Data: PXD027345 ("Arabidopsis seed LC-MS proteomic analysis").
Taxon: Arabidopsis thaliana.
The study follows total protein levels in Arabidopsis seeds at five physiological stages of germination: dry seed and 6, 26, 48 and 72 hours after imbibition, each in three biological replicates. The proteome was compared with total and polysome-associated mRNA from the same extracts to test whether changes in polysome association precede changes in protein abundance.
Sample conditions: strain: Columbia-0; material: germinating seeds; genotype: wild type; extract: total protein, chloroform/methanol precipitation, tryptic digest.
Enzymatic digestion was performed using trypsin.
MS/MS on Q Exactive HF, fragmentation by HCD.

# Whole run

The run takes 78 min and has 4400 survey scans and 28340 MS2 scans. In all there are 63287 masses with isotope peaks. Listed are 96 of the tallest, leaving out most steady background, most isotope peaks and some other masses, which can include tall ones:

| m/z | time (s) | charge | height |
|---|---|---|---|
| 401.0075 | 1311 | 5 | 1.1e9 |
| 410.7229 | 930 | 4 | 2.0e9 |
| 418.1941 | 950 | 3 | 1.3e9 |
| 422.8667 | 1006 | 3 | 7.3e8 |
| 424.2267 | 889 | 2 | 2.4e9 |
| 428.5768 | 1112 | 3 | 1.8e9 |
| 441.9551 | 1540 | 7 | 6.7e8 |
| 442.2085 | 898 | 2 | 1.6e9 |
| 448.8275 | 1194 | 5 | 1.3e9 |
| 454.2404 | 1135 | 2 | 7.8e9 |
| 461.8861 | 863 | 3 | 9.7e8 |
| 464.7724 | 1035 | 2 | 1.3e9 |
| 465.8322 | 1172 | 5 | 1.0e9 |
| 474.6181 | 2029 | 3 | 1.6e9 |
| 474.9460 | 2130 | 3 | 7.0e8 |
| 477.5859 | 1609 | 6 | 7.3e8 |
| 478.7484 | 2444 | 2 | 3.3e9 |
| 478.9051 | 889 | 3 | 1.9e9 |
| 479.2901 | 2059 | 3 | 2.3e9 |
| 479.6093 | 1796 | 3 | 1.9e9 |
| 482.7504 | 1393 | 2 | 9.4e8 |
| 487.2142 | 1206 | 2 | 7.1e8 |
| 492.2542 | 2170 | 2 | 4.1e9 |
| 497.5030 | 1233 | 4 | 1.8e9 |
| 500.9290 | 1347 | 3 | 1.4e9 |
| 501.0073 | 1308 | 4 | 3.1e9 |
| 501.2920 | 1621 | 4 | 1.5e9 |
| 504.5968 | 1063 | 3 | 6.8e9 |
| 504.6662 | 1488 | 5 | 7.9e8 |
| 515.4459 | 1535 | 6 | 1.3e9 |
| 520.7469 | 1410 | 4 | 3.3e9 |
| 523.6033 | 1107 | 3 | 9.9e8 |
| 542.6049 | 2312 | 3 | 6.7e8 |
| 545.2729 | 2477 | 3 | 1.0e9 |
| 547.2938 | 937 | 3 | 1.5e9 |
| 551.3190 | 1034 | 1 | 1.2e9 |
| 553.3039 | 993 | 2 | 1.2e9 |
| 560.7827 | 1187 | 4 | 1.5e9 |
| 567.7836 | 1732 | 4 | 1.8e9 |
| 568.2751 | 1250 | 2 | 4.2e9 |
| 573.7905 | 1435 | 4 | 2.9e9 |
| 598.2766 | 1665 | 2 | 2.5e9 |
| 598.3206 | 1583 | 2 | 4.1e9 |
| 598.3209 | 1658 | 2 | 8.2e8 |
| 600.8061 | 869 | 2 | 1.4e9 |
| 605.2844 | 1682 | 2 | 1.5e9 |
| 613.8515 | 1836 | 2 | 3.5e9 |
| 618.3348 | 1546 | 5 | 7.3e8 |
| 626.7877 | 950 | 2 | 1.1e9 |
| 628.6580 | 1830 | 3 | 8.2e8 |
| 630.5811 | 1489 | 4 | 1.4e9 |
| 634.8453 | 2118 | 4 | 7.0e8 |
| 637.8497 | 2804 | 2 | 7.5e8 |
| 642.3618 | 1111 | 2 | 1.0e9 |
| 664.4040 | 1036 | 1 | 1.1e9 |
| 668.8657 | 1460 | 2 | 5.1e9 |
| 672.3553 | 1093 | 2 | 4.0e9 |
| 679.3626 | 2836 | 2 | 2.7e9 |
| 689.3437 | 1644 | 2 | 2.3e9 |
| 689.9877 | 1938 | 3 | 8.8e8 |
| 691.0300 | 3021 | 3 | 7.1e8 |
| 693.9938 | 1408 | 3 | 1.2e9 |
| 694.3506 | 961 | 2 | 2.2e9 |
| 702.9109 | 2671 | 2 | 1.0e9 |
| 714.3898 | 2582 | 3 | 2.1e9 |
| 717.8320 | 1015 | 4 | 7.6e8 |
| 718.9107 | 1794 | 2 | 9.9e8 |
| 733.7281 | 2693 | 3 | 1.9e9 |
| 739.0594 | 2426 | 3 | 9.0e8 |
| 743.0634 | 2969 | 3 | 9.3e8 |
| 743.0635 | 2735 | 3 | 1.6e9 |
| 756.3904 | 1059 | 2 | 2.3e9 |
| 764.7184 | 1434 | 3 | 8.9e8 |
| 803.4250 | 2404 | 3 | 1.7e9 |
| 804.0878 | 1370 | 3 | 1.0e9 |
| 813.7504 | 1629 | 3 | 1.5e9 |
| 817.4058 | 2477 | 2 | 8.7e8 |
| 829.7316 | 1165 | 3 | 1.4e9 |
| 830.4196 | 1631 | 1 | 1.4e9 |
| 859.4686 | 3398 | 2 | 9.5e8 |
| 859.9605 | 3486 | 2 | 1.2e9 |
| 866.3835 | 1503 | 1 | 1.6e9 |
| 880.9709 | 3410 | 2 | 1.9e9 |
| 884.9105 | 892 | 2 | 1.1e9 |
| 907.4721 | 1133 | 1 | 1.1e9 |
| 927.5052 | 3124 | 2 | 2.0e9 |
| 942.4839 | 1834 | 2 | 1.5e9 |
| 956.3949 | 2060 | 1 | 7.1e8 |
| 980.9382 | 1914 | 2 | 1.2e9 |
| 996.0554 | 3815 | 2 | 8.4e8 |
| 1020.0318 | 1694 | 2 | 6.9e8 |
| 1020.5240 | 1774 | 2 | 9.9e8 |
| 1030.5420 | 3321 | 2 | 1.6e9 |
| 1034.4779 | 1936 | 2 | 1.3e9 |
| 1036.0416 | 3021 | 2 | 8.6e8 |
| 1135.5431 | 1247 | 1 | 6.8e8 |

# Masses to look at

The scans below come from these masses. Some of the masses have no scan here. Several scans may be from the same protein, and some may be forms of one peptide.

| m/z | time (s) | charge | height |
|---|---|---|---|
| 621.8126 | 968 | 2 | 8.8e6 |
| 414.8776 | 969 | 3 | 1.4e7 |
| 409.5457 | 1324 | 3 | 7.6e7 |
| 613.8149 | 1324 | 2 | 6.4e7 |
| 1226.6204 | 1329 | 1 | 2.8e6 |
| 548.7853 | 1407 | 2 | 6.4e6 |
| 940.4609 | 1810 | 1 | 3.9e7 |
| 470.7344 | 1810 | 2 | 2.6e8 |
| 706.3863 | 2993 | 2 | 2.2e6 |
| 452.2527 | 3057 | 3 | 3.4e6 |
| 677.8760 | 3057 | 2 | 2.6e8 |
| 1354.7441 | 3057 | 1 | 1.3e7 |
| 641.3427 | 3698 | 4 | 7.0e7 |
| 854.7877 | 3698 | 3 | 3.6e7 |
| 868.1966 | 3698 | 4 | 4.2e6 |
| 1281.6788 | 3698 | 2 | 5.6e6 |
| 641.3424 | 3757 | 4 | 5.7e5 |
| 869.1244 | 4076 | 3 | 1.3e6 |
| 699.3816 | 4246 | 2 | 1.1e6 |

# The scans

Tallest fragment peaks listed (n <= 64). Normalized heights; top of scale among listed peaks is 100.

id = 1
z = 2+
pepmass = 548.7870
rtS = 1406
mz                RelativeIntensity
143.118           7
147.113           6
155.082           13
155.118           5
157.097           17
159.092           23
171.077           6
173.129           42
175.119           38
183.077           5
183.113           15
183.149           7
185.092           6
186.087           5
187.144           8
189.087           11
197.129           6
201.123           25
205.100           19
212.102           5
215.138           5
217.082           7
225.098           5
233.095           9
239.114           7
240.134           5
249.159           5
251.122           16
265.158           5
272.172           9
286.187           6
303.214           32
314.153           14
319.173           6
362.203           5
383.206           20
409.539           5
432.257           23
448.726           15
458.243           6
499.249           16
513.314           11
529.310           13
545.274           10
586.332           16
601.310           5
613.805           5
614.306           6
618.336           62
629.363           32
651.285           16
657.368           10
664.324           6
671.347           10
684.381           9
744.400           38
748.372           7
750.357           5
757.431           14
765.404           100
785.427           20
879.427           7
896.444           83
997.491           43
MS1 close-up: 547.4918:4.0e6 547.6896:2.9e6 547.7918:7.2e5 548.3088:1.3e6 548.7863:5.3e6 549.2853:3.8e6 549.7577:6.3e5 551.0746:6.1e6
Putative IDs:
- VTMFWEKR, 99%
Fragment annotation:
159.09,W immonium
173.13,a2
175.12,y1
183.11,b2-H2O
201.12,b2
205.10,internal TM-CO
233.10,internal TM
286.19,y2-NH3
303.21,y2
314.15,b3-H2O
383.21,y5++
432.26,y3
448.73,y6++
499.25,y7++
601.31,y4-NH3
618.34,y4
748.37,y5-NH3
765.40,y5
896.44,y6
997.49,y7

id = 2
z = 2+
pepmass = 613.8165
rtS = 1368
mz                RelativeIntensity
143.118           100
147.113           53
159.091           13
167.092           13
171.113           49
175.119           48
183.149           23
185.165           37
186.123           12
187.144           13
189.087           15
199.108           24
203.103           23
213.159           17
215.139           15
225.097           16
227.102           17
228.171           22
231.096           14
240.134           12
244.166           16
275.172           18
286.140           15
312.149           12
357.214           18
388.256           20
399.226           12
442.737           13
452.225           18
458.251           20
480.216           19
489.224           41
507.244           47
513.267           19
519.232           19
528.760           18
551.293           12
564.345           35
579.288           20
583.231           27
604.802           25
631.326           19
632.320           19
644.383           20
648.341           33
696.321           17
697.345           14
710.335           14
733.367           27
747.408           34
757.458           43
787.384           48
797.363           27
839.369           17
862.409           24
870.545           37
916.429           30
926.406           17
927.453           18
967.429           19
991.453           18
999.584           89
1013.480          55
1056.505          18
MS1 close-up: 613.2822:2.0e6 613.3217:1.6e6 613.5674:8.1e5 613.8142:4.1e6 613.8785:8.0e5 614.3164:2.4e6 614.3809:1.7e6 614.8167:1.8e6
Putative IDs:
- GLDGHVMEQLK, 99%
Fragment annotation:
143.12,a2
147.11,y1
171.11,b2
286.14,b3
388.26,y3
442.74,y7++
452.23,a5
480.22,b5
528.76,y9++
551.29,a6
579.29,b6
604.80,parent-H2O++
648.34,y5
710.34,b7
747.41,y6
839.37,b8
967.43,b9
1056.51,y9
Another precursor seems to contribute: VKELLQQLGAK, charge 2, m/z 613.88; its peaks: b2 228.17, y3 275.17, b3 357.21, y7 757.46, y8 870.55, y9 999.58

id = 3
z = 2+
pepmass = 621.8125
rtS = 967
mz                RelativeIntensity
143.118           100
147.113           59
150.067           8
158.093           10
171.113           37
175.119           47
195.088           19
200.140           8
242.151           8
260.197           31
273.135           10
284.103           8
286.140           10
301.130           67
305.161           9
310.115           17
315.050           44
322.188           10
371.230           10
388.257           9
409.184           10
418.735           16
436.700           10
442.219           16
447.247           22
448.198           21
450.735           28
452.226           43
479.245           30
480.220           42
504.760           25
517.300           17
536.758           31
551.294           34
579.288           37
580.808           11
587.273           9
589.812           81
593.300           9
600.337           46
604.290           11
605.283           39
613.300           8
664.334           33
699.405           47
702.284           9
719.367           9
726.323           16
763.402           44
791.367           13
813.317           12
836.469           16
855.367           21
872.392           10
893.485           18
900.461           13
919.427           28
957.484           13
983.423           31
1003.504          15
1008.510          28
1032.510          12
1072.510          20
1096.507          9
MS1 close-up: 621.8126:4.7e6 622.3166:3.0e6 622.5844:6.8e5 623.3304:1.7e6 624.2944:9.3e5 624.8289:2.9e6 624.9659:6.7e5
Relative to scan 2, this peptide measures about 15.99 Da heavier. Recurring here: scan 2's b2, b3, b5, b6, y1 and y3. Moved by the same mass: scan 2's b7 to 726.32, b8 to 855.37, b9 to 983.42, y5 to 664.33, y6 to 763.40.
Putative IDs:
- GLDGHVM[+15.9949]EQLK, 99%
Fragment annotation:
143.12,a2
147.11,y1
171.11,b2
195.09,internal GH
242.15,internal QL
260.20,y2
286.14,b3
310.12,internal DGH
371.23,y3-NH3
388.26,y3
409.18,internal DGHV
418.74,y7-CH4SO++
442.22,y7-NH3++
447.25,y8-CH4SO++
450.74,y7++
452.23,a5
479.25,y8++
480.22,b5
504.76,y9-CH4SO++
517.30,y4
536.76,y9++
551.29,a6
579.29,b6
589.81,parent-CH4SO++
593.30,y10++
600.34,y5-CH4SO
613.30,parent-NH3++
664.33,y5
699.41,y6-CH4SO
726.32,b7
763.40,y6
791.37,b8-CH4SO
836.47,y7-CH4SO
855.37,b8
893.49,y8-CH4SO
900.46,y7
919.43,b9-CH4SO
957.48,y8
983.42,b9
1008.51,y9-CH4SO
1032.51,b10-CH4SO
1072.51,y9
1096.51,b10

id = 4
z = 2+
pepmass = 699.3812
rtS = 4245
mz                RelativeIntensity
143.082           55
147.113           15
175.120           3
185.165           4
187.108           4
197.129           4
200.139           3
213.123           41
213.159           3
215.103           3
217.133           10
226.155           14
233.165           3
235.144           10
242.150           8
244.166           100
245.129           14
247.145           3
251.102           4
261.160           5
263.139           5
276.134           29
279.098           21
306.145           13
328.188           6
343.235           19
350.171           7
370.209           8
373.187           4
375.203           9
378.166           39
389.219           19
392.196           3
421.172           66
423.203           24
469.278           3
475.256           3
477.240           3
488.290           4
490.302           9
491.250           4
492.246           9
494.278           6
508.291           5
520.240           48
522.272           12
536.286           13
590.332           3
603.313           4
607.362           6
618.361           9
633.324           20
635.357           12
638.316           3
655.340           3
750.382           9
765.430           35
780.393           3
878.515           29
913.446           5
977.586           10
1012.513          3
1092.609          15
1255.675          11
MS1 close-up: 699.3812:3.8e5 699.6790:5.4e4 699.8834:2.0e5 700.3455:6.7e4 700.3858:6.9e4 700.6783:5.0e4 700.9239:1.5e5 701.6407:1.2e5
Putative IDs:
- [+43.0058]-VYDVIFQFVPK, 90%
Fragment annotation:
143.08,b1
147.11,y1
185.17,internal VI-CO
187.11,internal DV-CO
197.13,internal VP
213.16,internal VI
215.10,internal DV
226.16,y2-H2O
233.17,internal IF-CO
244.17,y2
247.15,internal FV
251.10,internal YD-CO
261.16,internal IF
276.13,internal FQ
279.10,internal YD
306.15,b2
328.19,internal DVI
343.24,y3
375.20,internal QFV
378.17,internal YDV
389.22,internal IFQ
421.17,b3
423.20,internal FQF
475.26,internal DVIF
488.29,internal VIFQ
490.30,y4
491.25,internal YDVI
492.25,a4
520.24,b4
522.27,internal FQFV
536.29,internal IFQF
618.36,y5
633.32,b5
765.43,y6
780.39,b6
878.52,y7
977.59,y8
1092.61,y9
1255.68,y10

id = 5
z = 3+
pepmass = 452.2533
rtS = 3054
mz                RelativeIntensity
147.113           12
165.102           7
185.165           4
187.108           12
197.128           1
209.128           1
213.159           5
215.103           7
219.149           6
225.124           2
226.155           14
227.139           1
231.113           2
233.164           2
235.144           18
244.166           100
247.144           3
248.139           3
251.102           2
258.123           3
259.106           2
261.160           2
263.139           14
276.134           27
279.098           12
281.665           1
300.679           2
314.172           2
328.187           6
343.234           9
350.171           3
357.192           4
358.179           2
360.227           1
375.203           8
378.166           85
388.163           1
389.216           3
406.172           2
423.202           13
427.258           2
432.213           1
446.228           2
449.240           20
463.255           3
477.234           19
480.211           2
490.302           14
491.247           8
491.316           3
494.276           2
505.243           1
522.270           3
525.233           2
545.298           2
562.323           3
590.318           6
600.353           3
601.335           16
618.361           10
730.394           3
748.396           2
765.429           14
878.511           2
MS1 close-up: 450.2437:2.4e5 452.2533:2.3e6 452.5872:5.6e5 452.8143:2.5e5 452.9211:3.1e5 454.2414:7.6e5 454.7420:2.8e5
Compared with scan 4, this peptide measures about 43.01 Da lighter. Recurring here: that scan's y1, y2, y3, y4, y5, y6 and y7. Moved by the same mass: scan 4's b2 to 263.14, b3 to 378.17, b4 to 477.23, b5 to 590.32.
Putative IDs:
- VYDVIFQFVPK, 99%
Fragment annotation:
147.11,y1
185.17,internal VI-CO
187.11,internal DV-CO
197.13,internal VP
213.16,internal VI
215.10,internal DV
219.15,internal FV-CO
226.16,y2-H2O
227.14,y2-NH3
233.16,internal IF-CO
235.14,a2
244.17,y2
247.14,internal FV
248.14,internal FQ-CO
251.10,internal YD-CO
261.16,internal IF
263.14,b2
276.13,internal FQ
279.10,internal YD
328.19,internal DVI
343.23,y3
350.17,a3
360.23,internal VIF
375.20,internal QFV
378.17,b3
389.22,internal IFQ
423.20,internal FQF
449.24,a4
477.23,b4
490.30,y4
491.25,internal YDVI
522.27,internal FQFV
562.32,a5
590.32,b5
601.34,y5-NH3
618.36,y5
748.40,y6-NH3
765.43,y6
878.51,y7

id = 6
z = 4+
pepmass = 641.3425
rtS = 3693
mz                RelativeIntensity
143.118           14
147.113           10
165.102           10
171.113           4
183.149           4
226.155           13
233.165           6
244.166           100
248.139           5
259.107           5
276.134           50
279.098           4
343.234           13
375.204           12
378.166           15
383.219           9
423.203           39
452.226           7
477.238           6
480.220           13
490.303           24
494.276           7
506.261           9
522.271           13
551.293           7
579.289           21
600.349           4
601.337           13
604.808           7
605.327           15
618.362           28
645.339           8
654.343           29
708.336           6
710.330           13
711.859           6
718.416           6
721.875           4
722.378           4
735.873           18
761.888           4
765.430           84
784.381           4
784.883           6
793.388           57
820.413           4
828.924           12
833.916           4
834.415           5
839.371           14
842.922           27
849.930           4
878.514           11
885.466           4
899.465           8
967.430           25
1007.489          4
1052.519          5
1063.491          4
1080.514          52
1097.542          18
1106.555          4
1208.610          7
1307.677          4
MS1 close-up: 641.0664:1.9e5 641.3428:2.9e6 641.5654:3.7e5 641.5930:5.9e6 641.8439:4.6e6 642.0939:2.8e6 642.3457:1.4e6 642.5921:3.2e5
Relative to scan 5, the neutral mass is about 1207.60 Da heavier. Recurring here: scan 5's y1, y2, y3, y4, y5, y6 and y7.
Putative IDs:
- GLDGHVMEQLKVYDVIFQFVPK, 99%
Fragment annotation:
143.12,a2
147.11,y1
171.11,b2
226.16,y2-H2O
244.17,y2
248.14,internal FQ-CO
276.13,internal FQ
279.10,internal YD
343.23,y3
375.20,internal QFV
378.17,internal VYD
383.22,y6++
423.20,internal FQF
452.23,a5
477.24,internal VYDV
480.22,b5
490.30,y4
506.26,internal KVYD
522.27,internal FQFV
551.29,a6
579.29,b6
601.34,y5-NH3
604.81,b11++
618.36,y5
645.34,b12-H2O++
654.34,b12++
710.33,b7
735.87,b13++
765.43,y6
784.38,b14-H2O++
784.88,b14-H2O++ isotope
793.39,b14++
833.92,b15-H2O++
834.42,b15-NH3++
839.37,b8
842.92,b15++
878.51,y7
899.47,b16++
967.43,b9
1052.52,a10
1063.49,b10-NH3
1080.51,b10
1208.61,b11
1307.68,b12

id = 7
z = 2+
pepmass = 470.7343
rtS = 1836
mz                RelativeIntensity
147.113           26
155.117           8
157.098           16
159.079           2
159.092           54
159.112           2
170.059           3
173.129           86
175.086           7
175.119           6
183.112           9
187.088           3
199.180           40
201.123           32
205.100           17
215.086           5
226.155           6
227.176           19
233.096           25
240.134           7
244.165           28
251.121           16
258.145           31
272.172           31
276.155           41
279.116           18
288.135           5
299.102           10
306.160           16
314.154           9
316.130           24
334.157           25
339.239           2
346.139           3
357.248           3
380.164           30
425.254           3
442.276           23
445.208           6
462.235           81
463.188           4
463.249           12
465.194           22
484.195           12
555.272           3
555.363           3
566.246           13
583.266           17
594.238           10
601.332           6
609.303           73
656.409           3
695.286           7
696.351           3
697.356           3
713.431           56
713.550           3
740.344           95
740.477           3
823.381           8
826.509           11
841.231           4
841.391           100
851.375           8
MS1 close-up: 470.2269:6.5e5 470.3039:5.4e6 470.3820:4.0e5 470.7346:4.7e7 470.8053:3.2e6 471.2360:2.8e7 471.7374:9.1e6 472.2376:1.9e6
Compared with scan 1, this peptide measures about 156.11 Da lighter. Recurring here: scan 1's b2. Moved by the same mass: that scan's y2 to 147.11 (y1 here), y3 to 276.16 (y2 here), y4 to 462.24 (y3 here), y5 to 609.30 (y4 here), y6 to 740.34 (y5 here).
Putative IDs:
- VTMFWEK, 99%
Fragment annotation:
147.11,y1
159.09,W immonium
173.13,a2
183.11,b2-H2O
201.12,b2
205.10,internal TM-CO
215.09,internal TM-H2O
233.10,internal TM
251.12,internal MF-CO
258.15,y2-H2O
276.16,y2
279.12,internal MF
288.14,internal WE-CO
306.16,internal FW-CO
314.15,b3-H2O
316.13,internal WE
334.16,internal FW
380.16,internal TMF
445.21,y3-NH3
462.24,y3
465.19,internal MFW
566.25,internal TMFW
594.24,internal MFWE
609.30,y4
740.34,y5
823.38,y6-H2O
841.39,y6
Another precursor seems to contribute: ILGTIPLGR, charge 2, m/z 470.30; its peaks: y1 175.12, b2 227.18, y4 442.28, y5 555.36, y6 656.41, y7 713.43, y8 826.51

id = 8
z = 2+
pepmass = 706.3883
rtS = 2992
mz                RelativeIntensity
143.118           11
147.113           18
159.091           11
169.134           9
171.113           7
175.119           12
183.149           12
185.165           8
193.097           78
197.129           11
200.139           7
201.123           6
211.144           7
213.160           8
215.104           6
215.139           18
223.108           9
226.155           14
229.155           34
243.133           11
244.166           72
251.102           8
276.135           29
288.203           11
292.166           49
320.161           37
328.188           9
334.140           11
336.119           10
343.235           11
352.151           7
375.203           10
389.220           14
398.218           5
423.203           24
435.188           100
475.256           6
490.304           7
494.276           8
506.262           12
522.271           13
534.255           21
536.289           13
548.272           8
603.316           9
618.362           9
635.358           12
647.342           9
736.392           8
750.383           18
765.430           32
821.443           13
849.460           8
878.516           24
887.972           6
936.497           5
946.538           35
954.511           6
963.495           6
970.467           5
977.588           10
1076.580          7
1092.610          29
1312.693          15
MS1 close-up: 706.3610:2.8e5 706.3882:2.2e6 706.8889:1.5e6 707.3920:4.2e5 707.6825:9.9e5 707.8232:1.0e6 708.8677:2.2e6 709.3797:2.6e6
Putative IDs:
- [+57.0215]-VYDVIFQFVPK, 50%
- something unlisted, 50%
Fragment annotation:
147.11,y1
169.13,internal VP-CO
185.17,internal VI-CO
197.13,internal VP
213.16,internal VI
215.10,internal DV
226.16,y2-H2O
244.17,y2
276.14,internal FQ
292.17,a2
320.16,b2
328.19,internal DVI
343.24,y3
375.20,internal QFV
389.22,internal IFQ
423.20,internal FQF
435.19,b3
475.26,internal DVIF
490.30,y4
506.26,a4
522.27,internal FQFV
534.26,b4
536.29,internal IFQF
618.36,y5
647.34,b5
765.43,y6
878.52,y7
977.59,y8
1092.61,y9

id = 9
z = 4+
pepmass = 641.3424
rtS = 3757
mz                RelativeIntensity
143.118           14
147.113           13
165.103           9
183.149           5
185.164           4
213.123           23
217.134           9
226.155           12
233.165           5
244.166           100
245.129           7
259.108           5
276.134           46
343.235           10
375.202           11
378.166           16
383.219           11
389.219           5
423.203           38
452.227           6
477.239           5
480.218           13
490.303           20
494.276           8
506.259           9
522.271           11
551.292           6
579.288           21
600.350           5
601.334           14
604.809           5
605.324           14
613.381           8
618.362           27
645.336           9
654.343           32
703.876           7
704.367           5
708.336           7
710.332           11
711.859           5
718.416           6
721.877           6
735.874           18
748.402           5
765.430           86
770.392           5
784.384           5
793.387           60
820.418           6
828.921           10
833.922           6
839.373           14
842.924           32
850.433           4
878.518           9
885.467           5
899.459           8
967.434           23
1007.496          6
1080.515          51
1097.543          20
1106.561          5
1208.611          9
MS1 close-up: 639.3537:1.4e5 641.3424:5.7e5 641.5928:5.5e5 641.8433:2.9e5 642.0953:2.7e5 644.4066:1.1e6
Same precursor as scan 6. Recurring here: that scan's y1, y2, y3, y4, y5, y6, y6++ and y7.
Putative IDs:
- GLDGHVMEQLKVYDVIFQFVPK, 99%
Fragment annotation:
143.12,a2
147.11,y1
226.16,y2-H2O
244.17,y2
276.13,internal FQ
343.24,y3
375.20,internal QFV
378.17,internal VYD
383.22,y6++
389.22,internal IFQ
423.20,internal FQF
452.23,a5
480.22,b5
490.30,y4
506.26,internal KVYD
522.27,internal FQFV
551.29,a6
579.29,b6
601.33,y5-NH3
604.81,b11++
618.36,y5
645.34,b12-H2O++
654.34,b12++
710.33,b7
735.87,b13++
748.40,y6-NH3
765.43,y6
784.38,b14-H2O++
793.39,b14++
833.92,b15-H2O++
839.37,b8
842.92,b15++
878.52,y7
899.46,b16++
967.43,b9
1080.52,b10
1208.61,b11

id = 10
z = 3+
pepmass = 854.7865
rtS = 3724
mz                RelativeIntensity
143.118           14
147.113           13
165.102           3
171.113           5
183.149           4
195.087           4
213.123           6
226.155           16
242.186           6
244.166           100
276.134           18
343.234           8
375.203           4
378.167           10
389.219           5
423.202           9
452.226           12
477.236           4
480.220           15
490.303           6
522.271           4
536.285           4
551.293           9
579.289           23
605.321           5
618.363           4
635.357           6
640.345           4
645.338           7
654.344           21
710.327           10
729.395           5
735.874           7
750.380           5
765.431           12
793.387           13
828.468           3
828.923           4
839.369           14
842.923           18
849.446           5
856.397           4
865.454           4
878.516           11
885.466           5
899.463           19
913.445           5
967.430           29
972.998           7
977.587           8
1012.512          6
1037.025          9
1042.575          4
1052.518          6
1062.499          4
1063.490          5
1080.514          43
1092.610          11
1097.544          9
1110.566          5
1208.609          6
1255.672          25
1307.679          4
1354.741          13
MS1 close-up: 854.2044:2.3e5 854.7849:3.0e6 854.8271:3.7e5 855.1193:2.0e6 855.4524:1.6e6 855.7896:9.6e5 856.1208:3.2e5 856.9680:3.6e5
Same neutral mass as scan 9, at another charge. Recurring here: that scan's b16++, y1, y2, y3, y4, y5, y6 and y7.
Putative IDs:
- GLDGHVMEQLKVYDVIFQFVPK, 99%
Fragment annotation:
143.12,a2
147.11,y1
171.11,b2
195.09,internal GH
226.16,y2-H2O
242.19,internal LK
244.17,y2
276.13,internal FQ
343.23,y3
375.20,internal QFV
378.17,internal VYD
389.22,internal IFQ
423.20,internal FQF
452.23,a5
477.24,internal VYDV
480.22,b5
490.30,y4
522.27,internal FQFV
536.29,internal IFQF
551.29,a6
579.29,b6
618.36,y5
645.34,b12-H2O++
654.34,b12++
710.33,b7
735.87,b13++
765.43,y6
793.39,b14++
839.37,b8
842.92,b15++
878.52,y7
899.46,b16++
967.43,b9
973.00,b17++
977.59,y8
1037.03,b18++
1052.52,a10
1062.50,b10-H2O
1063.49,b10-NH3
1080.51,b10
1092.61,y9
1110.57,b19++
1208.61,b11
1255.67,y10
1307.68,b12
1354.74,y11

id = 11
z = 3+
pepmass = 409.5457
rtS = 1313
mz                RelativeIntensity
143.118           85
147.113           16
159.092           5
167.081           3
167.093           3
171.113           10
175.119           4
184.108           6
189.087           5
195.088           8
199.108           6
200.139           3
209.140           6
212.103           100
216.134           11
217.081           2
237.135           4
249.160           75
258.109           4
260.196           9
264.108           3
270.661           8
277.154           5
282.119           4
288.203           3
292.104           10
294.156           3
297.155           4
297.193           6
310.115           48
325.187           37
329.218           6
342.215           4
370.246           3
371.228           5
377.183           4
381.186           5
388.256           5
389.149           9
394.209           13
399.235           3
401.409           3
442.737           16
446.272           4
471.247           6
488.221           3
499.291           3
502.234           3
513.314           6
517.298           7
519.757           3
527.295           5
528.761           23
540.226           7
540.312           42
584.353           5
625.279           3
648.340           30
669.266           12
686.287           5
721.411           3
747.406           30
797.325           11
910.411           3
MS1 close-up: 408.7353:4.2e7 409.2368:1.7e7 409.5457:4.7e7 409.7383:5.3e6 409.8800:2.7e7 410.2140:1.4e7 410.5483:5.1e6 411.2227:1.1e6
The same neutral mass as scan 2, in a different charge state. Shared peaks include that scan's b2, y1, y3, y5, y6, y7++ and y9++.
Putative IDs:
- GLDGHVMEQLK, 99%
Fragment annotation:
143.12,a2
147.11,y1
171.11,b2
260.20,y2
294.16,internal GHV
310.12,internal DGH
370.25,y3-H2O
371.23,y3-NH3
388.26,y3
389.15,internal MEQ
442.74,y7++
471.25,y8++
488.22,internal VMEQ
499.29,y4-H2O
502.23,internal MEQL
517.30,y4
519.76,y9-H2O++
528.76,y9++
648.34,y5
747.41,y6

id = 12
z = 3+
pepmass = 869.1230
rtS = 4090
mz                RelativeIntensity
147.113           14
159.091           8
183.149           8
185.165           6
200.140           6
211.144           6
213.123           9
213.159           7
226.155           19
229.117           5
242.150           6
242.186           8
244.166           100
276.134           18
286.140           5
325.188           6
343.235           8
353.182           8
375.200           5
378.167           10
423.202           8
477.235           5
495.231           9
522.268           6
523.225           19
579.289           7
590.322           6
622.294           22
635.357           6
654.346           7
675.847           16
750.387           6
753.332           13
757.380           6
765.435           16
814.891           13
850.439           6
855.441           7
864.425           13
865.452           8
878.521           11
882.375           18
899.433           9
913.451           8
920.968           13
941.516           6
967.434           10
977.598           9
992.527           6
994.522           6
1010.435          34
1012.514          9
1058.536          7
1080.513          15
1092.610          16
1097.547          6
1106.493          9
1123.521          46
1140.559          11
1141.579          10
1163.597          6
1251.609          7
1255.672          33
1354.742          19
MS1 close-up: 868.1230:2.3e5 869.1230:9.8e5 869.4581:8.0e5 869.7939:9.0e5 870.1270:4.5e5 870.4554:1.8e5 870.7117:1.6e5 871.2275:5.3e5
Against scan 6, this peptide measures about 43.01 Da heavier. Recurring here: scan 6's y1, y2, y3, y6 and y7. Shifted by that mass: that scan's b5 to 523.23, b6 to 622.29, b7 to 753.33, b8 to 882.38, b9 to 1010.44.
Putative IDs:
- [+43.0058]-GLDGHVMEQLKVYDVIFQFVPK, 70%
- something unlisted, 30%
Fragment annotation:
147.11,y1
185.17,internal VI-CO
213.16,internal VI
226.16,y2-H2O
229.12,internal LD
242.15,internal QL
242.19,internal LK
244.17,y2
276.13,internal FQ
286.14,internal LDG
343.24,y3
375.20,internal QFV
378.17,internal VYD
423.20,internal FQF
477.24,internal VYDV
495.23,a5
522.27,internal FQFV
523.23,b5
622.29,b6
675.85,b12++
753.33,b7
757.38,b13++
765.44,y6
814.89,b14++
864.43,b15++
878.52,y7
882.38,b8
920.97,b16++
992.53,y16++
1010.44,b9
1058.54,b18++
1092.61,y9
1106.49,b10-NH3
1123.52,b10
1251.61,b11
1255.67,y10
1354.74,y11

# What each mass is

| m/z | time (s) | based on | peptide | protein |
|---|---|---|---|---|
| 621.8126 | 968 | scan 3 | GLDGHVM[+15.9949]EQLK | F10B6.35 (Q9LQT7) |
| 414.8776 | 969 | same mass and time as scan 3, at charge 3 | GLDGHVM[+15.9949]EQLK | F10B6.35 (Q9LQT7) |
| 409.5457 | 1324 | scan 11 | GLDGHVMEQLK | F10B6.35 (Q9LQT7) |
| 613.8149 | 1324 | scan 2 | GLDGHVMEQLK | F10B6.35 (Q9LQT7) |
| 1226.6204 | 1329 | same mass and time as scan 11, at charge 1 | GLDGHVMEQLK | F10B6.35 (Q9LQT7) |
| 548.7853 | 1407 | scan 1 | VTMFWEKR | F10B6.35 (Q9LQT7) |
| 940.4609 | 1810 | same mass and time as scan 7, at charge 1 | VTMFWEK | F10B6.35 (Q9LQT7) |
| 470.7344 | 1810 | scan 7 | VTMFWEK | F10B6.35 (Q9LQT7) |
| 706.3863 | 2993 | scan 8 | [+57.0215]-VYDVIFQFVPK (only a guess) | F10B6.35 (Q9LQT7), if the peptide is right |
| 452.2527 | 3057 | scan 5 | VYDVIFQFVPK | F10B6.35 (Q9LQT7) |
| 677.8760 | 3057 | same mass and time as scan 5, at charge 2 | VYDVIFQFVPK | F10B6.35 (Q9LQT7) |
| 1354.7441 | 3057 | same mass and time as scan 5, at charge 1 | VYDVIFQFVPK | F10B6.35 (Q9LQT7) |
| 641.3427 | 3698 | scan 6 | GLDGHVMEQLKVYDVIFQFVPK | F10B6.35 (Q9LQT7) |
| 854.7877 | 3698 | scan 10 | GLDGHVMEQLKVYDVIFQFVPK | F10B6.35 (Q9LQT7) |
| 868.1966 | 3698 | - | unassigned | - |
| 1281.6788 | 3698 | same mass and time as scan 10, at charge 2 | GLDGHVMEQLKVYDVIFQFVPK | F10B6.35 (Q9LQT7) |
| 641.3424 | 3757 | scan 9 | GLDGHVMEQLKVYDVIFQFVPK | F10B6.35 (Q9LQT7) |
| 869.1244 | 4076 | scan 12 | [+43.0058]-GLDGHVMEQLKVYDVIFQFVPK (uncertain) | F10B6.35 (Q9LQT7), if the peptide is right |
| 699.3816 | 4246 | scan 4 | [+43.0058]-VYDVIFQFVPK | F10B6.35 (Q9LQT7) |

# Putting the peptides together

- Scans 1, 2, 3, 4, 5, 6, 7, 9, 10 and 11: 5 peptides of F10B6.35 (Q9LQT7). These scans cover residues 232-253 and 262-269 of its 561 residues. Scans 8 and 12 may belong here too.